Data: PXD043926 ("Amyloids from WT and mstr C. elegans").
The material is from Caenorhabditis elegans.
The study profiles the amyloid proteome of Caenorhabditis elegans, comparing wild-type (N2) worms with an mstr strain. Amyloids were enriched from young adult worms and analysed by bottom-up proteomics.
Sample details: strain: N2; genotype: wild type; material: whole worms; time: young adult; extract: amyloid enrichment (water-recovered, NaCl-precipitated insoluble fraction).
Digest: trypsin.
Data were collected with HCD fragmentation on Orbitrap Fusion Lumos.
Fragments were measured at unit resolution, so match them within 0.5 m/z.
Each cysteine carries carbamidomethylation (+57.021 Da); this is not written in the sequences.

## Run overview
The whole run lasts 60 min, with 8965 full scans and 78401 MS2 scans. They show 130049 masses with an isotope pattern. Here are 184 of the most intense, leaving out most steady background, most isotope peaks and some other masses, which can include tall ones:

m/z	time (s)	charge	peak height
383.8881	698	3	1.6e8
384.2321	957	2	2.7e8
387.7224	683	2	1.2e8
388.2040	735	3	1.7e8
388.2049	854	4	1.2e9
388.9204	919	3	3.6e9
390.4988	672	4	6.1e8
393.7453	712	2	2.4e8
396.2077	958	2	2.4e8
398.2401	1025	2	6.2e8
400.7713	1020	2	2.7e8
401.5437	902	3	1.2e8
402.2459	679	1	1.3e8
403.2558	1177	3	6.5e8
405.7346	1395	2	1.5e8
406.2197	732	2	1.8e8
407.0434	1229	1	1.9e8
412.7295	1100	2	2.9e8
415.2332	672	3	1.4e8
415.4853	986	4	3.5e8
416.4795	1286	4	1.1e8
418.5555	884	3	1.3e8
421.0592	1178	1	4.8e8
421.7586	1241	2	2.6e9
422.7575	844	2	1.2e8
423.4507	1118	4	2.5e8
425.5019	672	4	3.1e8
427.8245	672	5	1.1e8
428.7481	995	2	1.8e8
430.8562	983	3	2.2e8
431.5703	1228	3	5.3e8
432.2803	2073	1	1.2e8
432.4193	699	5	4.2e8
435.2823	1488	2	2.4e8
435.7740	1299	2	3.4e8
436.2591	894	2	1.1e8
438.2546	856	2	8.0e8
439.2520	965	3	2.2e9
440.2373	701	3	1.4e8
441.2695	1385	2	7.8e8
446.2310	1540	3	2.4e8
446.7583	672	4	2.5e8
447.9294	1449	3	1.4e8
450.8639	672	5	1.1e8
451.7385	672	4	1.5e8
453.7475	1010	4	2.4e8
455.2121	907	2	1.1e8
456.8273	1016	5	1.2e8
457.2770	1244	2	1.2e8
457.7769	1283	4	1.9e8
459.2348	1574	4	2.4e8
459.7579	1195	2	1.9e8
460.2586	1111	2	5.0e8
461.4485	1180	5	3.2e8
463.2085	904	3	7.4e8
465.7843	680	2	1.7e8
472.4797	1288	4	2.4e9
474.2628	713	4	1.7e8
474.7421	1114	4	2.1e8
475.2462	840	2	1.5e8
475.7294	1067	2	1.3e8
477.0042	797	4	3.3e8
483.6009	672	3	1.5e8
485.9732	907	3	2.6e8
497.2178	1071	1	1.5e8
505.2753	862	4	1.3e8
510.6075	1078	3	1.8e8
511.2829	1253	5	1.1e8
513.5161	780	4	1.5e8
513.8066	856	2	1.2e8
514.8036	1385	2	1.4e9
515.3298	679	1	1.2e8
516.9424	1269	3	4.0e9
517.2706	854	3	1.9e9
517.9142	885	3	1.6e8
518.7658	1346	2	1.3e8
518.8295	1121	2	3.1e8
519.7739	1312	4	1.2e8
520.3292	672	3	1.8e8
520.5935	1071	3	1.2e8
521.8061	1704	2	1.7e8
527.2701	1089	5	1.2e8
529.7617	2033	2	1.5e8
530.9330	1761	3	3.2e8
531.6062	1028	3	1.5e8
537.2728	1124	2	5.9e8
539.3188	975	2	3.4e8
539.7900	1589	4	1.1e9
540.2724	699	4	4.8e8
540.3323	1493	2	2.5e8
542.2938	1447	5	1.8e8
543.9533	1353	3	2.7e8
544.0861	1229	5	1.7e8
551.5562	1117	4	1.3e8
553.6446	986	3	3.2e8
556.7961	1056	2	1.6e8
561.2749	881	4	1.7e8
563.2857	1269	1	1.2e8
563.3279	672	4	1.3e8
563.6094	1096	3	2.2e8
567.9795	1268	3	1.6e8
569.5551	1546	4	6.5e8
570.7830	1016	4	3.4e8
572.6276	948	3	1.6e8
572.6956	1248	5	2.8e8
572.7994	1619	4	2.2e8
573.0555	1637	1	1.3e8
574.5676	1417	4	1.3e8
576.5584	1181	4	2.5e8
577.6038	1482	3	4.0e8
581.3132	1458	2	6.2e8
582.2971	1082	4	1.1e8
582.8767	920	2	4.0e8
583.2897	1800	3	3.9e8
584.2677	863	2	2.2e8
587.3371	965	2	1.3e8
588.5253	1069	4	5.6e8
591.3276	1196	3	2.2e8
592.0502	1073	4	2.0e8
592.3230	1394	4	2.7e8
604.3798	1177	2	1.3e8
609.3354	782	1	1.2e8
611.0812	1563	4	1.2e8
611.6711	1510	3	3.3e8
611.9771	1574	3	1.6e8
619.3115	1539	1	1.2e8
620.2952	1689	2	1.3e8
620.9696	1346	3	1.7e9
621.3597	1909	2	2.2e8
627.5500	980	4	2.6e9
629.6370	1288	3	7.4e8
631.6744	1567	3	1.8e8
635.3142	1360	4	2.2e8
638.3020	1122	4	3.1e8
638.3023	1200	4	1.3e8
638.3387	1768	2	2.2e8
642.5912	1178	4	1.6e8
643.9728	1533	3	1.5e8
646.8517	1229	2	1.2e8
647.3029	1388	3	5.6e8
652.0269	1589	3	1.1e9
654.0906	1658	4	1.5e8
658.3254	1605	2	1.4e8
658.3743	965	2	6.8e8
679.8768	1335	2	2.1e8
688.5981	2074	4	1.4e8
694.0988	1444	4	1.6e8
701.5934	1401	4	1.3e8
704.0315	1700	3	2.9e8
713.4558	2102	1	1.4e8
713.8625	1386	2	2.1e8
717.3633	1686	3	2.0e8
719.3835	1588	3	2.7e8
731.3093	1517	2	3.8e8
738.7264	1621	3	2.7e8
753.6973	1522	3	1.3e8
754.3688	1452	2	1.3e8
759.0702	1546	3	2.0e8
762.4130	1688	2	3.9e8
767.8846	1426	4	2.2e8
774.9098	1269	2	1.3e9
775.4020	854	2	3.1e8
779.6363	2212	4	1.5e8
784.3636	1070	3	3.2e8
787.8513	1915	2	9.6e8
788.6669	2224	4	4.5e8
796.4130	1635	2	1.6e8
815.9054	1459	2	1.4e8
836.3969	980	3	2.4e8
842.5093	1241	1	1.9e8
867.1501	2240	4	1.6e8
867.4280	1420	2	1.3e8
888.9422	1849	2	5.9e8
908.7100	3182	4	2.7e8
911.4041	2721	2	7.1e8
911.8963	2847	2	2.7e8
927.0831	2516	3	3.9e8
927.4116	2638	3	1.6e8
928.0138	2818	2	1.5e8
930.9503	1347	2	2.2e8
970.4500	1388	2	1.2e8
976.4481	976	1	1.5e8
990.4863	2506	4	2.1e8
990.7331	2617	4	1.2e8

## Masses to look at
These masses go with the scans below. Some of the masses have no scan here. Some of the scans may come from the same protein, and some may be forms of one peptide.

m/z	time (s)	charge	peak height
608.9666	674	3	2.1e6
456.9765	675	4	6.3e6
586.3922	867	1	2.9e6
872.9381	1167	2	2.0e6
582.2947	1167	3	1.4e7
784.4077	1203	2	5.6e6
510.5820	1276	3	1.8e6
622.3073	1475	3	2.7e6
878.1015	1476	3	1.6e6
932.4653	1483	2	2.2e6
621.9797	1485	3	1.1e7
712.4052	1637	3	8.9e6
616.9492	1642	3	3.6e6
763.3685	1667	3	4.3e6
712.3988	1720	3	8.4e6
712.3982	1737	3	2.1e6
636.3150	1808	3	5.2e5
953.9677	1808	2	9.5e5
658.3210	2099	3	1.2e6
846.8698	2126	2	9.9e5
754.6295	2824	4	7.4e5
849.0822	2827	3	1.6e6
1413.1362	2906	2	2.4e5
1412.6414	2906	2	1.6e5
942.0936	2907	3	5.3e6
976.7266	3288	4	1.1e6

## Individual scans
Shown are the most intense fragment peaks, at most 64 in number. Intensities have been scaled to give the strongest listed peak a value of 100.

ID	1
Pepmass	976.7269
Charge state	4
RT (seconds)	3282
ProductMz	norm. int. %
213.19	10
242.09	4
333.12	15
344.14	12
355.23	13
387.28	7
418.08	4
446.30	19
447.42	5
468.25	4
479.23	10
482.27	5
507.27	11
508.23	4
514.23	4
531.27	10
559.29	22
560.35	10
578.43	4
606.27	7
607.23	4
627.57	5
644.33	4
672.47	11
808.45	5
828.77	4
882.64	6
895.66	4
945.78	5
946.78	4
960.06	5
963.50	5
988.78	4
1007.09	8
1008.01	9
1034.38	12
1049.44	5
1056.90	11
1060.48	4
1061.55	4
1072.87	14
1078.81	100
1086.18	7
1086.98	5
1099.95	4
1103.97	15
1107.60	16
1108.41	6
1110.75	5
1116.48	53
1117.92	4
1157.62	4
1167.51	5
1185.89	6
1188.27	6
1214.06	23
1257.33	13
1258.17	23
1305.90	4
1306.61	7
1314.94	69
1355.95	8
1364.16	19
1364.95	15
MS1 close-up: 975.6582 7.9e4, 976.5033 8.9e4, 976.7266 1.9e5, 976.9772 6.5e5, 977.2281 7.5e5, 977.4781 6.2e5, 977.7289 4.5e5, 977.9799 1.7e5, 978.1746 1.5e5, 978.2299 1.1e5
Match: GDCLIIPDMYVNSGGVTVSYFEWLKNLNHVSYGR
Match probability: 0.90
Identified fragments:
b3: 333.12
b4: 446.30
b4 13C: 447.42
y4: 482.27
a5: 531.27
b5: 559.29
b5 13C: 560.35
b6: 672.47
y13(2+): 808.45
y16(2+): 1007.09
y17(2+): 1056.90
y21(2+): 1214.06
y22(2+): 1257.33
y24(2+): 1364.16

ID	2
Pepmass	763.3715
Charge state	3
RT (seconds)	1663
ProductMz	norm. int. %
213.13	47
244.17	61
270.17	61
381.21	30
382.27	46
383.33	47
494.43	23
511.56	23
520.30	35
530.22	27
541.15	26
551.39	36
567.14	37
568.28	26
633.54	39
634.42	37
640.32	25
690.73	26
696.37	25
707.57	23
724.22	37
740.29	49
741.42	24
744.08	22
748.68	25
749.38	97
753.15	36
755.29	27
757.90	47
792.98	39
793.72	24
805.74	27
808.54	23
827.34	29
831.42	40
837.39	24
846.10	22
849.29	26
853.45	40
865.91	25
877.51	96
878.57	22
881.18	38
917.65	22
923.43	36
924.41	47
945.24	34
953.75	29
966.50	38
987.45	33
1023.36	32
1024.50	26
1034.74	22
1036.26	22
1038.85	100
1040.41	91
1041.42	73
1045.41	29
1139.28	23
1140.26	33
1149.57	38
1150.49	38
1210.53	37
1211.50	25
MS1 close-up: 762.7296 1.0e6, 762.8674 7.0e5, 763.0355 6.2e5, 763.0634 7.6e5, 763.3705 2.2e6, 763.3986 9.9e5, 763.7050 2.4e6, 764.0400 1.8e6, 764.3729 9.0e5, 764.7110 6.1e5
Match: VIGIQEYDCAVYNPDGIHPK
Match probability: 0.99
Identified fragments:
b2: 213.13
y2: 244.17
b3: 270.17
y3: 381.21
b4: 383.33
y4: 494.43
y5: 551.39
b6: 640.32
y8: 877.51
y8 13C: 878.57
y16(2+): 953.75
b18(2+): 1023.36
y18(2+): 1038.85
y9: 1040.41
y9 13C: 1041.42
b10: 1149.57
y11: 1210.53
y11 13C: 1211.50

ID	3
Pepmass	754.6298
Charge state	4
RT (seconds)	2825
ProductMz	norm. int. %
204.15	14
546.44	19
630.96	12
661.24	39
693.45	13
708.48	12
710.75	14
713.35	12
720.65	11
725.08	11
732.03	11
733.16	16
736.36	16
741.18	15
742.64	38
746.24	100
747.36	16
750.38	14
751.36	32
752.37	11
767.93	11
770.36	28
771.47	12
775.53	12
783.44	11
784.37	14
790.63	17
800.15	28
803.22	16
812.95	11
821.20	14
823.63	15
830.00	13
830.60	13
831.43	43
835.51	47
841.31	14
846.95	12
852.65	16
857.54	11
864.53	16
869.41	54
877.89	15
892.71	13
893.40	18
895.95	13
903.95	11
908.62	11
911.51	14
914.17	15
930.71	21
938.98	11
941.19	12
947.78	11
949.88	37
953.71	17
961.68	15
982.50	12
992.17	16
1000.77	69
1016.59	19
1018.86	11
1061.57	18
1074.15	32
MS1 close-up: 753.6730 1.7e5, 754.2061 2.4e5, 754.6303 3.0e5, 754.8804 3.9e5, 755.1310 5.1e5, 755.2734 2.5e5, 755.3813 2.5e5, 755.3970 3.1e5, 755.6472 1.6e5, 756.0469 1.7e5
Match: GVWKGLEVFTNDADYMKMVGLDTGLAGK
Match probability: 0.99
Identified fragments:
y2: 204.15
y6: 546.44
y7: 661.24
y14(2+): 742.64
precursor-18(4+): 750.38
b7: 770.36
b7 13C: 771.47
y15(2+): 800.15
y9: 831.43
y16(2+): 835.51
b8: 869.41
y17(2+): 893.40
b16(2+): 914.17
y10: 930.71
y18(2+): 949.88
y19(2+): 1000.77
b9: 1016.59
y11: 1061.57
y20(2+): 1074.15

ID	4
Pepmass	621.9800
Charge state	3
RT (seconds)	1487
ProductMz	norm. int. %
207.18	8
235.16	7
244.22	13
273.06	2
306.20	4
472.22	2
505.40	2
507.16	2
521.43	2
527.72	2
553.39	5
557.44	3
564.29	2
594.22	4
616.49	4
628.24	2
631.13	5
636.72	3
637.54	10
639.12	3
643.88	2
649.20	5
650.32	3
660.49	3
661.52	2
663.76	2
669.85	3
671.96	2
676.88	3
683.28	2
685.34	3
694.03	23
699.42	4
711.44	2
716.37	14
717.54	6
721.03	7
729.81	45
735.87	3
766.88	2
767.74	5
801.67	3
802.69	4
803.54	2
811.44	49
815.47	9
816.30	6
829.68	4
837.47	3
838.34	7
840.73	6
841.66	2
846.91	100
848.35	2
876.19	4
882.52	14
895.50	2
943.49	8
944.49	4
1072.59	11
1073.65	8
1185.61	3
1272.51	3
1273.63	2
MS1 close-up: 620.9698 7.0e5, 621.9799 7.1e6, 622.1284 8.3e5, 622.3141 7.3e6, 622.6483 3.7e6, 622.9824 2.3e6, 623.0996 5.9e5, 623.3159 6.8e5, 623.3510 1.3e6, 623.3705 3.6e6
Match: TAAYANSIEKVYNTYR
Match probability: 0.99
Identified fragments:
b3: 244.22
y4: 553.39
y11(2+): 694.03
y5: 716.37
y5 13C: 717.54
y12(2+): 729.81
y6: 815.47
y6 13C: 816.30
y14(2+): 846.91
y7: 943.49
y7 13C: 944.49
y8: 1072.59
y8 13C: 1073.65
y9: 1185.61

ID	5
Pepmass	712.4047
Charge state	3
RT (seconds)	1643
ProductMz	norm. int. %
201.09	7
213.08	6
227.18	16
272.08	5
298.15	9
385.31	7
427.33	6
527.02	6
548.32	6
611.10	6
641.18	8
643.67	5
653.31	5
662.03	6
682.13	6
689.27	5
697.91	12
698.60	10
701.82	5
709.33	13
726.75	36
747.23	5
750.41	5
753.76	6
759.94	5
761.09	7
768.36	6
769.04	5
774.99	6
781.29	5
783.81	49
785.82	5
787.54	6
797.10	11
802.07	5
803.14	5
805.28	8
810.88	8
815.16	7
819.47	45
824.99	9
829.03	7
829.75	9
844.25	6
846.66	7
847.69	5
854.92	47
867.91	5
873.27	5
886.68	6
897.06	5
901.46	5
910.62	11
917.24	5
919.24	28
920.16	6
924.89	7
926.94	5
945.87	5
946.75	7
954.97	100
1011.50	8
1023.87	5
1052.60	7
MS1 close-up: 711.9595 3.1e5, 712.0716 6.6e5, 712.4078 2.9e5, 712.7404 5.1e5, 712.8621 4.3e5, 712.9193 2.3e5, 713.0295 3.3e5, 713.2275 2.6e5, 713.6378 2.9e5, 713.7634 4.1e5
Match: IIAEAAN(+0.98)GPTTPAADRILLAR
Match probability: 0.85
Identified fragments:
b2: 227.18
b3: 298.15
b4: 427.33
y10(2+): 548.32
y13(2+) or b15(2+): 697.91
y14(2+): 726.75
y15(2+): 783.81
y16-18(2+) or y16-17(2+): 810.88
y16(2+): 819.47
y17(2+): 854.92
y8-17 or y18-18(2+): 910.62
y18(2+): 919.24
y19(2+): 954.97
y20(2+): 1011.50

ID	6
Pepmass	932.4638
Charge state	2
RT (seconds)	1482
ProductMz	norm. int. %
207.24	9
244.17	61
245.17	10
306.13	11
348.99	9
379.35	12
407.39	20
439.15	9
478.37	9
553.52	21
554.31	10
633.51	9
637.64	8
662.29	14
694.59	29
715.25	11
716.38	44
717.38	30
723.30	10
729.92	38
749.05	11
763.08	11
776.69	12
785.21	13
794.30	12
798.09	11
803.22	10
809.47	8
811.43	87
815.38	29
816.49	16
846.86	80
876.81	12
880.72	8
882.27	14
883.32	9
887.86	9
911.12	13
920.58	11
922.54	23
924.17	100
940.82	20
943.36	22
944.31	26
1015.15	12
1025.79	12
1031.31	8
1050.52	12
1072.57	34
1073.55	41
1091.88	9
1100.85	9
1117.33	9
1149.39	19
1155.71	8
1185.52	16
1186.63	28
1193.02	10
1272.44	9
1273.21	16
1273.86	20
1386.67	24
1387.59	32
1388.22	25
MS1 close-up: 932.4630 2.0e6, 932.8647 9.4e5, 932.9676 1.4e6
Same neutral mass as scan 4, at another charge and at about the same time. Shared peaks include that scan's b3, y4, y5, y6, y7, y8, y9 and y14(2+).
Match: TAAYANSIEKVYNTYR
Match probability: 0.99
Identified fragments:
b3: 244.17
a4: 379.35
b4: 407.39
y3: 439.15
b5: 478.37
y4: 553.52
b7-17: 662.29
y5: 716.38
y6: 815.38
y6 13C: 816.49
y14(2+): 846.86
y15(2+): 882.27
y7: 943.36
y8: 1072.57
y9: 1185.52
y10: 1272.44
y11: 1386.67

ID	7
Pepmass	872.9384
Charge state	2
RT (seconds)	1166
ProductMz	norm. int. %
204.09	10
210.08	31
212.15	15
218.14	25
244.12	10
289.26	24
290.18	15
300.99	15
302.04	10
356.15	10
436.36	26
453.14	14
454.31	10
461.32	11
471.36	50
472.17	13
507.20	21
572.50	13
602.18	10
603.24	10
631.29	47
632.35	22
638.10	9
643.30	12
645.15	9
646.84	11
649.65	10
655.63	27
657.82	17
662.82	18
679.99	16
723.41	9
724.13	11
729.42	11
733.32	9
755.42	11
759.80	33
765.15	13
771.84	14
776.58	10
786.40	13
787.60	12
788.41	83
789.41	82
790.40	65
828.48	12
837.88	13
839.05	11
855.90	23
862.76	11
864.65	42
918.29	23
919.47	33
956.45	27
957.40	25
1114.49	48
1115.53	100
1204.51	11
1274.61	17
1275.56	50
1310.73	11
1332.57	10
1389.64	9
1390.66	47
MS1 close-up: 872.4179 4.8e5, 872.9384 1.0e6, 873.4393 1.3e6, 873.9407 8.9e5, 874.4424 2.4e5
Match: AVGKDCPVEPNAAFAAK
Match probability: 0.99
Identified fragments:
b3-18: 210.08
y2: 218.14
y3: 289.26
b4: 356.15
y4: 436.36
b5-18: 453.14
b5: 471.36
b5 13C: 472.17
y5: 507.20
a6: 603.24
b6: 631.29
b6 13C: 632.35
y12(2+): 638.10
y14(2+): 759.80
y8: 789.41
y9: 918.29
b9: 956.45
y11: 1114.49
y12: 1274.61
y13: 1389.64

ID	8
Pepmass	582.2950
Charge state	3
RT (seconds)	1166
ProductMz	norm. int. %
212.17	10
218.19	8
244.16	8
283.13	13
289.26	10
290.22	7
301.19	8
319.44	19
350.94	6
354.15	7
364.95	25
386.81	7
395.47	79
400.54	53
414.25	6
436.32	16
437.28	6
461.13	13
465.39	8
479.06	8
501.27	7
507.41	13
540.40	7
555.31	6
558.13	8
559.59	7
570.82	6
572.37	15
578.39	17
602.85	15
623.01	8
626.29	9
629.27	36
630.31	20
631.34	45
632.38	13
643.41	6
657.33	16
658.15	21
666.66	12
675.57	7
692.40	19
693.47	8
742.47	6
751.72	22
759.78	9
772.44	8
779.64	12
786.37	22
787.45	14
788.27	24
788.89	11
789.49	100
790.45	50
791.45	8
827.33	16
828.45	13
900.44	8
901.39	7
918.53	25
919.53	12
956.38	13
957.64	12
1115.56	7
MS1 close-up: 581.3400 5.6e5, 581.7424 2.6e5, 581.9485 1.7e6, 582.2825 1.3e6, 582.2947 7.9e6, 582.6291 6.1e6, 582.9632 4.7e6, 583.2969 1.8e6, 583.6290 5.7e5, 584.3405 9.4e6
The same neutral mass as scan 7, in a different charge state and at about the same time. Shared peaks include that scan's b9, y2, y3, y4, y5, y8, y9 and y14(2+).
Match: AVGKDCPVEPNAAFAAK
Match probability: 0.99
Identified fragments:
y2: 218.19
y3: 289.26
b7(2+): 364.95
y8(2+): 395.47
b8(2+): 414.25
y4: 436.32
y4 13C: 437.28
b9(2+): 479.06
y5: 507.41
y11(2+): 558.13
y6: 578.39
b6: 631.34
b6 13C: 632.38
y7: 692.40
y7 13C: 693.47
y14(2+): 759.78
y8-17: 772.44
y15(2+): 788.27
y8: 789.49
y8 13C: 790.45
b8: 827.33
y9-18: 900.44
y9: 918.53
y9 13C: 919.53
b9: 956.38

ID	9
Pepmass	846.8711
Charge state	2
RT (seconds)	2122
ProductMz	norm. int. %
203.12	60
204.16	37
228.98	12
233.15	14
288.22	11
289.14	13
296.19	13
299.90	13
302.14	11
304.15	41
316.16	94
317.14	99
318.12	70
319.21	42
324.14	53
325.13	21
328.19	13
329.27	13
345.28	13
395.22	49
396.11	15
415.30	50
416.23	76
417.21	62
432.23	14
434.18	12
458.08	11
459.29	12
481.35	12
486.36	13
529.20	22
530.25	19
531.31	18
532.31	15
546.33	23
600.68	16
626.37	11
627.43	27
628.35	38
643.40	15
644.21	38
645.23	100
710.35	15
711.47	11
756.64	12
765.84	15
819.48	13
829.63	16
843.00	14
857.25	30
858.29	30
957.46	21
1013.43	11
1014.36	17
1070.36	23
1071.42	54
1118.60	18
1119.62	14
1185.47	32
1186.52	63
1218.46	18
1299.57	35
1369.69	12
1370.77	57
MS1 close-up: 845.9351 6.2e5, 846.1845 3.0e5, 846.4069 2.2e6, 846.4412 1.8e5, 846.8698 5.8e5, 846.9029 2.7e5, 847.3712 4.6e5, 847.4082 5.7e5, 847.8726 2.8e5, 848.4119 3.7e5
Match: YCALDGGVFFEDGSR
Match probability: 0.70
Other possibilities: YCAIDGGVFFEDGSR - 0.30
Identified fragments for the leading candidate:
a2: 296.19
y3-17: 302.14
b2: 324.14
b3: 395.22
b3 13C: 396.11
y4: 434.18
y6: 710.35
y7: 857.25
y9: 1013.43
y10: 1070.36
y11: 1185.47
y13: 1369.69

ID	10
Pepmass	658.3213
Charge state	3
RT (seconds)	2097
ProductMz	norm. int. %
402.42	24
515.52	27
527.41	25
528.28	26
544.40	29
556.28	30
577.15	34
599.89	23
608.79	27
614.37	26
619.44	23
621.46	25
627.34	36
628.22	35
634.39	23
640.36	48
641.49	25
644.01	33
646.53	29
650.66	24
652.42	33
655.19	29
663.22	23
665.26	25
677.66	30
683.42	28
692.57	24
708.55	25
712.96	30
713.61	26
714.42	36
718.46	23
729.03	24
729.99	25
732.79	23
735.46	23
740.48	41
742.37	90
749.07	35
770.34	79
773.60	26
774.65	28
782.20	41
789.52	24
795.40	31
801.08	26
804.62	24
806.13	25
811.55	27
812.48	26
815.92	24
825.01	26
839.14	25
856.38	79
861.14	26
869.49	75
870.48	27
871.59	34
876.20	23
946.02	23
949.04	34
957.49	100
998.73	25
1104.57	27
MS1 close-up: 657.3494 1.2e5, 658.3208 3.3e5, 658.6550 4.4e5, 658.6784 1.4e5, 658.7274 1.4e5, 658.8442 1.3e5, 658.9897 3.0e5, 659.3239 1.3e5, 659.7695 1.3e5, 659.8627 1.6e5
Match: GVWKGLEVFTNDADYMK
Match probability: 0.99
Identified fragments:
b5: 528.28
y4: 556.28
y5: 627.34
precursor-18(3+): 652.42
y6: 742.37
b7: 770.34
y14(2+): 815.92
y7: 856.38
b8: 869.49
b8 13C: 870.48
y8: 957.49
y9: 1104.57

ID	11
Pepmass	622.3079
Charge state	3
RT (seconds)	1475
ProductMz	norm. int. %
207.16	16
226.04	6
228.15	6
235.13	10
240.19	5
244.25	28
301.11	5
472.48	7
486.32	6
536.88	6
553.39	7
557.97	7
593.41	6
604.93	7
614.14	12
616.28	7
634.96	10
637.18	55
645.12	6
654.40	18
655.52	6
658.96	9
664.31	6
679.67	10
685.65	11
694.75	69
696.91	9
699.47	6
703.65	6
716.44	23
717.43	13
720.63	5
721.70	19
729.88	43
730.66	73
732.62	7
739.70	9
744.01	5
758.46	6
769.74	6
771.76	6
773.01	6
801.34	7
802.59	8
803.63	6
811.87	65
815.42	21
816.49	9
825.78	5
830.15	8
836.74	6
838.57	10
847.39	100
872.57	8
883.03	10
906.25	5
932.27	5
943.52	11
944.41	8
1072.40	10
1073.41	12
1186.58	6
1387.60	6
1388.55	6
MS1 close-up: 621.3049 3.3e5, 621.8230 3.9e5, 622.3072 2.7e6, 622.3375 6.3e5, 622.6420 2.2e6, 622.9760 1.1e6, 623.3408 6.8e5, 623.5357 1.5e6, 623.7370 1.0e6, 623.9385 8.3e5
Against scan 4, the neutral mass is about 0.98 Da heavier. The peaks in common include that scan's b3, y4, y5, y6, y7, y8, y12(2+) and y14(2+).
Match: TAAYAN(+0.98)SIEKVYNTYR
Match probability: 0.80
Other possibilities: TAAYANSIEKVYN(+0.98)TYR - 0.05
Identified fragments for the leading candidate:
b3-18: 226.04
b3: 244.25
y7(2+): 472.48
y8(2+): 536.88
y4: 553.39
y10(2+): 637.18
y11-18(2+): 685.65
y11(2+): 694.75
y5: 716.44
y5 13C: 717.43
y12(2+): 729.88
y13-18(2+): 802.59
y13(2+): 811.87
y6: 815.42
y6 13C: 816.49
y14(2+): 847.39
y7: 943.52
y7 13C: 944.41
y8: 1072.40
y11: 1387.60

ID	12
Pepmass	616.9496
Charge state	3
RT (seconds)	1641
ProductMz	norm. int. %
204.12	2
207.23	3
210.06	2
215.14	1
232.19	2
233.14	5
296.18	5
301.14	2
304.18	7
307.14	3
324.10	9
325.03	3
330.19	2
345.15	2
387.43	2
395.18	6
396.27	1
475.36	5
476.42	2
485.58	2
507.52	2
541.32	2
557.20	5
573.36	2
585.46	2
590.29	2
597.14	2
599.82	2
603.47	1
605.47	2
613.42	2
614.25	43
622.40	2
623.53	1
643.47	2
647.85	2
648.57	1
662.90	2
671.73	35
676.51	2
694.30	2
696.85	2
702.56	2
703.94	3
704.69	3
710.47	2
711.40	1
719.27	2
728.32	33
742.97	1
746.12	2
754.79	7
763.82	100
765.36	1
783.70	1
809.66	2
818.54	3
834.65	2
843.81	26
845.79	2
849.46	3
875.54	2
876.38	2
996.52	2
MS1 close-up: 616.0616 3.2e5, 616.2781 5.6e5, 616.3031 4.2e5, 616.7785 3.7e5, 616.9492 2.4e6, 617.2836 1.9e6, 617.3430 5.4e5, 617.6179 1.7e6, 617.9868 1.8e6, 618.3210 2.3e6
Match: YCALDGGVFFEDGSRR
Match probability: 0.70
Other possibilities: YCAIDGGVFFEDGSRR - 0.30
Identified fragments for the leading candidate:
a2: 296.18
b2: 324.10
b3: 395.18
b3 13C: 396.27
y4: 475.36
y4 13C: 476.42
y10(2+): 585.46
y11(2+): 614.25
y12(2+): 671.73
y13(2+): 728.32
y14(2+): 763.82
y15(2+): 843.81
y7-17: 849.46

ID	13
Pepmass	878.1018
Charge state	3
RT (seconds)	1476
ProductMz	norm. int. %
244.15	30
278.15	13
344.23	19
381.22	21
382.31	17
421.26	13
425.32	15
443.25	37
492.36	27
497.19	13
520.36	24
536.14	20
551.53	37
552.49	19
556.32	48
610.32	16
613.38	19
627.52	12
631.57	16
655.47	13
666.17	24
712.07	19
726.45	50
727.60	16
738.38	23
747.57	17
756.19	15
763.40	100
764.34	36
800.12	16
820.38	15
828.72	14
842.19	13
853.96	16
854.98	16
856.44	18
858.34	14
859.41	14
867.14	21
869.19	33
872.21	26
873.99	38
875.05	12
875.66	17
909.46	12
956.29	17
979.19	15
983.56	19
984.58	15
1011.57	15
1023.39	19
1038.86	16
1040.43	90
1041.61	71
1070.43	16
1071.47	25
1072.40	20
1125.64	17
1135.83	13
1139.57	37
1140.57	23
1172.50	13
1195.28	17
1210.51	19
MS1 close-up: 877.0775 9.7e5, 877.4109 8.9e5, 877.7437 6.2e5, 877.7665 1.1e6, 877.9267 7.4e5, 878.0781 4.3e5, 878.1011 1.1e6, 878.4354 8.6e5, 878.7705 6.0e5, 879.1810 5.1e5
Match: AGSKVIGIQEYDCAVYNPDGIHPK picked at isotope +1
Match probability: 0.99
Identified fragments:
y2: 244.15
b4: 344.23
y3: 381.22
b5: 443.25
b10(2+): 492.36
b6: 556.32
b7: 613.38
b12(2+): 631.57
b8: 726.45
b8 13C: 727.60
y7: 763.40
y7 13C: 764.34
b16-18(2+): 869.19
b10: 983.56
b10 13C: 984.58
y9: 1040.43
y9 13C: 1041.61
y10: 1139.57
y10 13C: 1140.57
y11: 1210.51

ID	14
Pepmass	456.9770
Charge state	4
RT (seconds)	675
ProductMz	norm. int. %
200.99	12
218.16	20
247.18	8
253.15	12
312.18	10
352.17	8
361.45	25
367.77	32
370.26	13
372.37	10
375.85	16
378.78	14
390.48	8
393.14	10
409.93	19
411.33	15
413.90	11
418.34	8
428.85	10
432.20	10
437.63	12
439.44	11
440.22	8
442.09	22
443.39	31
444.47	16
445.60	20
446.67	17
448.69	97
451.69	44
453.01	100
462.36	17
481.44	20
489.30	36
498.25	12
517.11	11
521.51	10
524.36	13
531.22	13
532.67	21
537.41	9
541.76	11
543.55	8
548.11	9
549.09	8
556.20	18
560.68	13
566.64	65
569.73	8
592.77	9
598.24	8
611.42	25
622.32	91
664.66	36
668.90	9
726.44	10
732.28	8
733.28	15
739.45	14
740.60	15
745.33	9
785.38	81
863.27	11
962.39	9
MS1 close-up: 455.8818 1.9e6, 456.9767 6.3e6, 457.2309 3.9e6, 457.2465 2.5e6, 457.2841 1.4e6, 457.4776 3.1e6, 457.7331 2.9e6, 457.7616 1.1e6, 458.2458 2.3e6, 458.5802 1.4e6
Match: KTMHHDIVECRAEAK
Match probability: 0.99
Identified fragments:
y2: 218.16
y6(2+): 367.77
b6(2+): 375.85
y4: 418.34
y7(2+) or b7(2+): 432.20
y11(3+): 443.39
y12(3+): 489.30
b4: 498.25
y14(3+): 566.64
y11(2+): 664.66
b6-18: 732.28
b6-17 or y12(2+): 733.28
y7 or b7: 863.27
y8 or b8: 962.39

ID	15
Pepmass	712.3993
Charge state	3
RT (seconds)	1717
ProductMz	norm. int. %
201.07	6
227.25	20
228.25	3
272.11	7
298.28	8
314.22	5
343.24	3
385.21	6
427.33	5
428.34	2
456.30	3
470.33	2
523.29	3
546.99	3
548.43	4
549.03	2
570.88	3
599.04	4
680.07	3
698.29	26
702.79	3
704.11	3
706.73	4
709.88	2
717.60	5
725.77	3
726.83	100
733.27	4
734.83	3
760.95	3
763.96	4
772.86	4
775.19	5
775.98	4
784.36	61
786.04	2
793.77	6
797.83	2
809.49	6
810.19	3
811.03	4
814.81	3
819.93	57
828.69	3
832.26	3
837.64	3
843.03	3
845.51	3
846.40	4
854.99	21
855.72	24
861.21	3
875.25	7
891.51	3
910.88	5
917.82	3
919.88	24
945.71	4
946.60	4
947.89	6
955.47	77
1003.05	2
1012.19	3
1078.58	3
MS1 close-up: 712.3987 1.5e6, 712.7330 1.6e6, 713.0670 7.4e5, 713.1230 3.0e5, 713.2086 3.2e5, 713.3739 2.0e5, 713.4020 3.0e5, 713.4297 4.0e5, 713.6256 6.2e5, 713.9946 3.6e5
The same precursor as scan 5. Shared peaks include scan 5's b2, b3, b4, y10(2+), y14(2+), y16(2+), y17(2+) and y19(2+).
Match: IIAEAAN(+0.98)GPTTPAADRILLAR
Match probability: 0.65
Identified fragments:
b2: 227.25
b3: 298.28
b4: 427.33
y10(2+): 548.43
y11(2+): 599.04
y13(2+) or b15(2+): 698.29
y14(2+): 726.83
y15(2+): 784.36
y16(2+): 819.93
y17(2+): 854.99
y18(2+): 919.88
y19(2+): 955.47

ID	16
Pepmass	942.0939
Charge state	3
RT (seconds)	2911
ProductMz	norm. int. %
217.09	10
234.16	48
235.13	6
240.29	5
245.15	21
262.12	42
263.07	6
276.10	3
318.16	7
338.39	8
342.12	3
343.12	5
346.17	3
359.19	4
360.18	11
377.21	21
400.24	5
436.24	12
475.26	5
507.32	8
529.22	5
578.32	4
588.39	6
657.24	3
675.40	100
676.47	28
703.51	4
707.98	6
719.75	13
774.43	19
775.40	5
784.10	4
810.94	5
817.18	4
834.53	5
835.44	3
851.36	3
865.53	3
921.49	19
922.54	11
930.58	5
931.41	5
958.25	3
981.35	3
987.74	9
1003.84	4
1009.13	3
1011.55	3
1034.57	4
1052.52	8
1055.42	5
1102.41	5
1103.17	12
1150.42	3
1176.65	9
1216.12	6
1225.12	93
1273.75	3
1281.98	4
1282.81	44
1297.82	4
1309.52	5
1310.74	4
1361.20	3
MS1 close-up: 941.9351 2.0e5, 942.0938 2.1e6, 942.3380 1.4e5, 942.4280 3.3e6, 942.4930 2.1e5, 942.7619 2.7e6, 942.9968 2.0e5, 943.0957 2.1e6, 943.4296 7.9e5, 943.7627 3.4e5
Match: NFDPFTELMYEKCDIFVPAACEK
Match probability: 0.99
Identified fragments:
a2: 234.16
b2-17: 245.15
b2: 262.12
y2: 276.10
y6(2+): 338.39
b3-18: 359.19
b3-17: 360.18
b3: 377.21
y3: 436.24
y4: 507.32
y5: 578.32
y6: 675.40
y6 13C: 676.47
y12(2+): 719.75
y7: 774.43
y7 13C: 775.40
y13(2+): 784.10
b7: 851.36
y14(2+): 865.53
y8: 921.49
y8 13C: 922.54
y16(2+): 987.74
y9: 1034.57
y11: 1309.52

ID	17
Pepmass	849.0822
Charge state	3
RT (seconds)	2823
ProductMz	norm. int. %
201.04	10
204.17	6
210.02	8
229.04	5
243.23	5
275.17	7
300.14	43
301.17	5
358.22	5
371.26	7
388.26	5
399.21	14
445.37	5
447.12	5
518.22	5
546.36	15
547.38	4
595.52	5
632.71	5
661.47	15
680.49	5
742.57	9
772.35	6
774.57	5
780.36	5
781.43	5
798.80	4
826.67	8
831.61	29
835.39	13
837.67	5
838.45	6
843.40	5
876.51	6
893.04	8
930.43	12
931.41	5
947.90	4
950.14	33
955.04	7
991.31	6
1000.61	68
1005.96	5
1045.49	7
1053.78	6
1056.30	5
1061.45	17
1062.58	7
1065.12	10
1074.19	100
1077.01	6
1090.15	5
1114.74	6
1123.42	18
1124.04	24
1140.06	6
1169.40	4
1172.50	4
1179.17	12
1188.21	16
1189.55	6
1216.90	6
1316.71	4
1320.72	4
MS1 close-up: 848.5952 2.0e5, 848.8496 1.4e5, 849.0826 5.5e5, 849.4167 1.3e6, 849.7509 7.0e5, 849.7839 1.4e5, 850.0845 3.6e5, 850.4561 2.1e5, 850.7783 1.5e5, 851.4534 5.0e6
Relative to scan 3, the neutral mass is about 470.27 Da lighter. Recurring here: scan 3's y2, y9, y11, y14(2+), y16(2+), y17(2+), y18(2+) and y20(2+). Shifted by that mass: scan 3's b7 to 300.14 (b3 here), b8 to 399.21 (b4 here).
Match: GLEVFTNDADYMKMVGLDTGLAGK
Match probability: 0.99
Identified fragments:
y2: 204.17
y3: 275.17
b3: 300.14
y4: 388.26
b4: 399.21
y5: 445.37
y6 or b5: 546.36
y12(2+): 595.52
y14(2+): 742.57
y8: 774.57
y9: 831.61
y16(2+): 835.39
b8: 876.51
y17(2+): 893.04
y10 or b9-17: 930.43
y18(2+): 950.14
y19(2+) or b18(2+): 1000.61
b10-17: 1045.49
y11: 1061.45
y20-18(2+): 1065.12
y20(2+): 1074.19
y21(2+): 1124.04
y22-18(2+): 1179.17
y22(2+): 1188.21
y12: 1189.55
y13: 1320.72

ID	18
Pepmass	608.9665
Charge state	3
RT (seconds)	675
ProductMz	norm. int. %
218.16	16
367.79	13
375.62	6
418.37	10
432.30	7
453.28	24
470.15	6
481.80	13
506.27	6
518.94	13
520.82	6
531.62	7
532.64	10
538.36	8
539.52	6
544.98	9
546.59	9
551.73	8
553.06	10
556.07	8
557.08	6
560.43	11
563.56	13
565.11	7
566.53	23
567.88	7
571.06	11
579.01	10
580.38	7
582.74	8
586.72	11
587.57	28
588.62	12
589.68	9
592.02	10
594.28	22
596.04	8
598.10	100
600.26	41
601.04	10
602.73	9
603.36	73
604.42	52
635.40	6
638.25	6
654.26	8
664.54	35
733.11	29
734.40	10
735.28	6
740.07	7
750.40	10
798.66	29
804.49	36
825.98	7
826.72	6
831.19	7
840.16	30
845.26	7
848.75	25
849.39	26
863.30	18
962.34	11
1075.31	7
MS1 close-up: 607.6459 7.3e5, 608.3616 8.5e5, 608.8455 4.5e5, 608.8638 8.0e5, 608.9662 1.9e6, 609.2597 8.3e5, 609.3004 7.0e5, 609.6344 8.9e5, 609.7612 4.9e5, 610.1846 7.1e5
Same neutral mass as scan 14, at another charge and at about the same time. Recurring here: scan 14's b6(2+), y2, y6(2+), y11(2+) and y14(3+).
Match: KTMHHDIVECRAEAK
Match probability: 0.99
Identified fragments:
y2: 218.16
y6(2+): 367.79
b6(2+): 375.62
y8(2+) or b8(2+): 481.80
y13(3+): 532.64
y9(2+): 538.36
b9(2+): 546.59
b14(3+) or y14-18(3+): 560.43
y14(3+): 566.53
y10(2+): 596.04
b5: 635.40
y11(2+): 664.54
y12(2+) or b6-17: 733.11
y6: 734.40
b12(2+): 740.07
b6: 750.40
y13(2+): 798.66
b13(2+): 804.49
b14(2+) or y14-18(2+): 840.16
y14(2+): 849.39
y7 or b7: 863.30
y8 or b8: 962.34
y9: 1075.31

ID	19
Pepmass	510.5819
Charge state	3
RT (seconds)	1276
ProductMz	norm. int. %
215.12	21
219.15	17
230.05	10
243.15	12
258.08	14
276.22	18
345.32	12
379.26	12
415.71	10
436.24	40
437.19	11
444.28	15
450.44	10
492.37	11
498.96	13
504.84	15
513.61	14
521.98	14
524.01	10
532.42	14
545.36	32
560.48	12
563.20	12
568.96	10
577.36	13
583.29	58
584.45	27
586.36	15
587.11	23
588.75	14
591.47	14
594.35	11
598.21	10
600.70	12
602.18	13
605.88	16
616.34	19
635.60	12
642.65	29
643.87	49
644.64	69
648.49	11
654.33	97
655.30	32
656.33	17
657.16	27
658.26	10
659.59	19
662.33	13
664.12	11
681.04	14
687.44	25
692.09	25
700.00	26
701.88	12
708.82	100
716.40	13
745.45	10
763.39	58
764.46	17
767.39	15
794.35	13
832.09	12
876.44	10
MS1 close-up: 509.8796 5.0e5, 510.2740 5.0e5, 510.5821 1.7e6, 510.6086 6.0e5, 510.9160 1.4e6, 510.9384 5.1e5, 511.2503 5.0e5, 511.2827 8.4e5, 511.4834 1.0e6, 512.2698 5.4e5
Match: FATKEDAIAFCEK
Match probability: 0.99
Identified fragments:
b2: 219.15
y2: 276.22
y3: 436.24
y3 13C: 437.19
b5: 577.36
y4: 583.29
y4 13C: 584.45
y10(2+): 605.88
y5: 654.33
y5 13C: 655.30
y12(2+): 692.09
b7: 763.39
b7 13C: 764.46
y6: 767.39
b8: 876.44

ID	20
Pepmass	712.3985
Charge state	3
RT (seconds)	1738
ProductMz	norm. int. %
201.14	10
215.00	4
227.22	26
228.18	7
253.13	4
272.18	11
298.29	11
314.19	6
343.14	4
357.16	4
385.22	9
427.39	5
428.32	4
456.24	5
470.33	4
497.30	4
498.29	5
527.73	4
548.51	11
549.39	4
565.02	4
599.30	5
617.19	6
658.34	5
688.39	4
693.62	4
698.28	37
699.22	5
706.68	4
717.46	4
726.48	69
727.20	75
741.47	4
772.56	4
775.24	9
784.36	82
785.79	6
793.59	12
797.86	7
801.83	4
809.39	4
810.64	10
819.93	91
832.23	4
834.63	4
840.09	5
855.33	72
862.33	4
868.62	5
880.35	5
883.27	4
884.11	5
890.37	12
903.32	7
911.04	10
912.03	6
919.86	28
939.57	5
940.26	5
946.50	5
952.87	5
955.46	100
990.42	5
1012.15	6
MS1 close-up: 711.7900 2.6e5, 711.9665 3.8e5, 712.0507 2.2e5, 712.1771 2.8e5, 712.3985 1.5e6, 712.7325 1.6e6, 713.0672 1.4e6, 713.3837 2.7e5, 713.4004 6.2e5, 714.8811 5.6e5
The same precursor as scan 5, but 2 min later. Shared peaks include that scan's b2, b3, y10(2+), y14(2+), y16(2+), y17(2+) and y19(2+).
Match: IIAEAAN(+0.98)GPTTPAADRILLAR
Match probability: 0.85
Identified fragments:
b2: 227.22
b3: 298.29
b5: 498.29
y10(2+): 548.51
y13(2+) or b15(2+): 698.28
y14(2+): 726.48
y15(2+): 784.36
y16-18(2+): 810.64
y16(2+): 819.93
y17(2+): 855.33
y18(2+): 919.86
b10: 939.57
y19(2+): 955.46

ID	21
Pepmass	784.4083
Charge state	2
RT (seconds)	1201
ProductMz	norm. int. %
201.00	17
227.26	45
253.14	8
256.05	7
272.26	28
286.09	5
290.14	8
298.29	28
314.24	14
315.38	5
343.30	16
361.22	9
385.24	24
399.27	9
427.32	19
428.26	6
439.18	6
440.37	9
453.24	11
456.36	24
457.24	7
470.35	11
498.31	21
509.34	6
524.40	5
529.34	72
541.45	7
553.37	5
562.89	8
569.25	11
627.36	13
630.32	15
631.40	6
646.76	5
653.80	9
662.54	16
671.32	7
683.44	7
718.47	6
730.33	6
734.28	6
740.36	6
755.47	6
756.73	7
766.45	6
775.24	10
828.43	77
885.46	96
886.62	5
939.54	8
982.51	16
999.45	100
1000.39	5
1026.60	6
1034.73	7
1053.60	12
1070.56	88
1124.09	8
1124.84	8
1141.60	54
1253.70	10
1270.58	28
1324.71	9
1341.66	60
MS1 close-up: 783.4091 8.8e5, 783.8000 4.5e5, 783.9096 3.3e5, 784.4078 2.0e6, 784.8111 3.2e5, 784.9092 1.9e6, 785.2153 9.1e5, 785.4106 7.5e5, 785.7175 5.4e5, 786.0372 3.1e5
Relative to scan 20, this peptide measures about 567.37 Da lighter. The peaks in common include scan 20's b2, b3 and b5. Moved by the same mass, divided by the ion's charge: scan 20's y19(2+) to 671.32 (y14(2+) here).
Match: IIAEAANGPTTPAADR
Match probability: 0.99
Identified fragments:
b2: 227.26
y2: 290.14
b3: 298.29
y3: 361.22
a4: 399.27
b4: 427.32
b4 13C: 428.26
a5: 470.35
b5: 498.31
y5: 529.34
a6: 541.45
b6: 569.25
y6: 630.32
y6 13C: 631.40
y14-18(2+): 662.54
y14(2+): 671.32
b7: 683.44
b8: 740.36
precursor-18(2+): 775.24
y8: 828.43
y9: 885.46
y9 13C: 886.62
y10-17: 982.51
y10: 999.45
y10 13C: 1000.39
y11-17: 1053.60
y11: 1070.56
y12: 1141.60
y13-17: 1253.70
y13: 1270.58
y14-17: 1324.71
y14: 1341.66

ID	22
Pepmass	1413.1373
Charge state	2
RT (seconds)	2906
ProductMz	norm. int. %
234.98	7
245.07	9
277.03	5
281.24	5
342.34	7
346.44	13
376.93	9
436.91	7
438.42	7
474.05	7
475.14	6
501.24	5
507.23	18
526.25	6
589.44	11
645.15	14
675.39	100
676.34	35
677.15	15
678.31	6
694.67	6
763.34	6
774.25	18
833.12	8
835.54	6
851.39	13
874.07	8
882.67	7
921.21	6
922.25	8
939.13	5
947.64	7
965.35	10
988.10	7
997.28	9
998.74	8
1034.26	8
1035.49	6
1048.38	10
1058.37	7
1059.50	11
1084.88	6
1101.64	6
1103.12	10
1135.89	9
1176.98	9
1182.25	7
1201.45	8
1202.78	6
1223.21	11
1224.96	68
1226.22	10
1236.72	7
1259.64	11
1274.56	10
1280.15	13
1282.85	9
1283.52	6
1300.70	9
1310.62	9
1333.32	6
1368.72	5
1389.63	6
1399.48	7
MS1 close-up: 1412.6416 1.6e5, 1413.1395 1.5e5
Match: NFDPFTELMYEKCDIFVPAACEK picked at isotope +1
Match probability: 0.90
Identified fragments:
b2-17: 245.07
b3: 376.93
b4: 474.05
y4: 507.23
y6: 675.39
y6 13C: 676.34
y7: 774.25
b7: 851.39
y20(2+): 1224.96

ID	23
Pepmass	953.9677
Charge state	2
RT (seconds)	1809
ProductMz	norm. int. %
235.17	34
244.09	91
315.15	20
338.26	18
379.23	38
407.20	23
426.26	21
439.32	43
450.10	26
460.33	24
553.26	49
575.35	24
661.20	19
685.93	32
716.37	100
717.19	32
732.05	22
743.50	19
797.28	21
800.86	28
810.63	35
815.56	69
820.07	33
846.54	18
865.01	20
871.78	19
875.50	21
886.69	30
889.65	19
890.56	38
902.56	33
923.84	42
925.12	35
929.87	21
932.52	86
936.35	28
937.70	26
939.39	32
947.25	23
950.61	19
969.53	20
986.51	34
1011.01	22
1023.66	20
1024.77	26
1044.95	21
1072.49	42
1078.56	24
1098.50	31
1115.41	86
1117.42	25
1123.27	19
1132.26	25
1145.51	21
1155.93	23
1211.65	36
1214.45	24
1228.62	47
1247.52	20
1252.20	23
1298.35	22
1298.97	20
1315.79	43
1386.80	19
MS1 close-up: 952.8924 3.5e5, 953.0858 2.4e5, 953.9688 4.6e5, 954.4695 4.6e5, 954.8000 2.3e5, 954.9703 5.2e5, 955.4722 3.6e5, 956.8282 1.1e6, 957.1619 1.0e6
Against scan 4, the neutral mass is about 43.00 Da heavier. Recurring here: scan 4's b3, y4, y5 and y6. Moved by the same mass: that scan's y7 to 986.51, y8 to 1115.41, y9 to 1228.62.
Match: TAAYANSIEK(+43.01)VYNTYR
Match probability: 0.90
Identified fragments:
b3: 244.09
y2: 338.26
a4: 379.23
b4: 407.20
y3: 439.32
b5-18: 460.33
y4: 553.26
b6-17: 575.35
y5: 716.37
y5 13C: 717.19
y6: 815.56
y7-17: 969.53
y7: 986.51
y8: 1115.41
y9: 1228.62
y10: 1315.79

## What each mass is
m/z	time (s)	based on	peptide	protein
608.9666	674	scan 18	KTMHHDIVECRAEAK	col-119
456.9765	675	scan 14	KTMHHDIVECRAEAK	col-119
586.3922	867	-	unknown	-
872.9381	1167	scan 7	AVGKDCPVEPNAAFAAK	gdh-1
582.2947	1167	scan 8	AVGKDCPVEPNAAFAAK	gdh-1
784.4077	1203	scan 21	IIAEAANGPTTPAADR	gdh-1
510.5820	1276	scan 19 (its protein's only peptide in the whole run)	FATKEDAIAFCEK	lpd-5 (rests on one peptide)
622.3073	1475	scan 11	TAAYAN(+0.98)SIEKVYNTYR (site uncertain)	gdh-1
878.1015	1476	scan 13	AGSKVIGIQEYDCAVYNPDGIHPK picked at isotope +1	gdh-1
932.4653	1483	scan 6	TAAYANSIEKVYNTYR	gdh-1
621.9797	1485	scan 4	TAAYANSIEKVYNTYR	gdh-1
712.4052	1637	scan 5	IIAEAAN(+0.98)GPTTPAADRILLAR	gdh-1
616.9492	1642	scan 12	YCALDGGVFFEDGSRR (I or L uncertain)	col-119
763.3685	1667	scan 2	VIGIQEYDCAVYNPDGIHPK	gdh-1
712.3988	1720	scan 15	IIAEAAN(+0.98)GPTTPAADRILLAR (uncertain)	gdh-1, if the peptide is right
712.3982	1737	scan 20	IIAEAAN(+0.98)GPTTPAADRILLAR	gdh-1
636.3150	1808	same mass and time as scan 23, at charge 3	TAAYANSIEK(+43.01)VYNTYR	gdh-1
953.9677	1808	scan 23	TAAYANSIEK(+43.01)VYNTYR	gdh-1
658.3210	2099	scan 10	GVWKGLEVFTNDADYMK	gdh-1
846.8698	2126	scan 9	YCALDGGVFFEDGSR (I or L uncertain)	col-119
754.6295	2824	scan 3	GVWKGLEVFTNDADYMKMVGLDTGLAGK	gdh-1
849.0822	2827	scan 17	GLEVFTNDADYMKMVGLDTGLAGK	gdh-1
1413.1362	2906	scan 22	NFDPFTELMYEKCDIFVPAACEK picked at isotope +1	gdh-1
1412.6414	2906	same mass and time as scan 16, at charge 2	NFDPFTELMYEKCDIFVPAACEK	gdh-1
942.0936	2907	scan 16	NFDPFTELMYEKCDIFVPAACEK	gdh-1
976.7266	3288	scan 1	GDCLIIPDMYVNSGGVTVSYFEWLKNLNHVSYGR	gdh-1

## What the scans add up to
- Scans 1, 2, 3, 4, 5, 6, 7, 8, 10, 11, 13, 16, 17, 20, 21, 22 and 23: 11 peptides of Glutamate dehydrogenase (gdh-1, Q23621). These scans cover residues 253-280, 301-324, 344-366, 380-434, 458-474 and 514-529 of its 536 residues. Scan 15 may belong here too.
- Scans 9, 12, 14 and 18: 3 peptides of Nematode cuticle collagen N-terminal domain-containing protein (col-119, Q18799). These scans cover residues 44-58 and 274-289 of its 289 residues.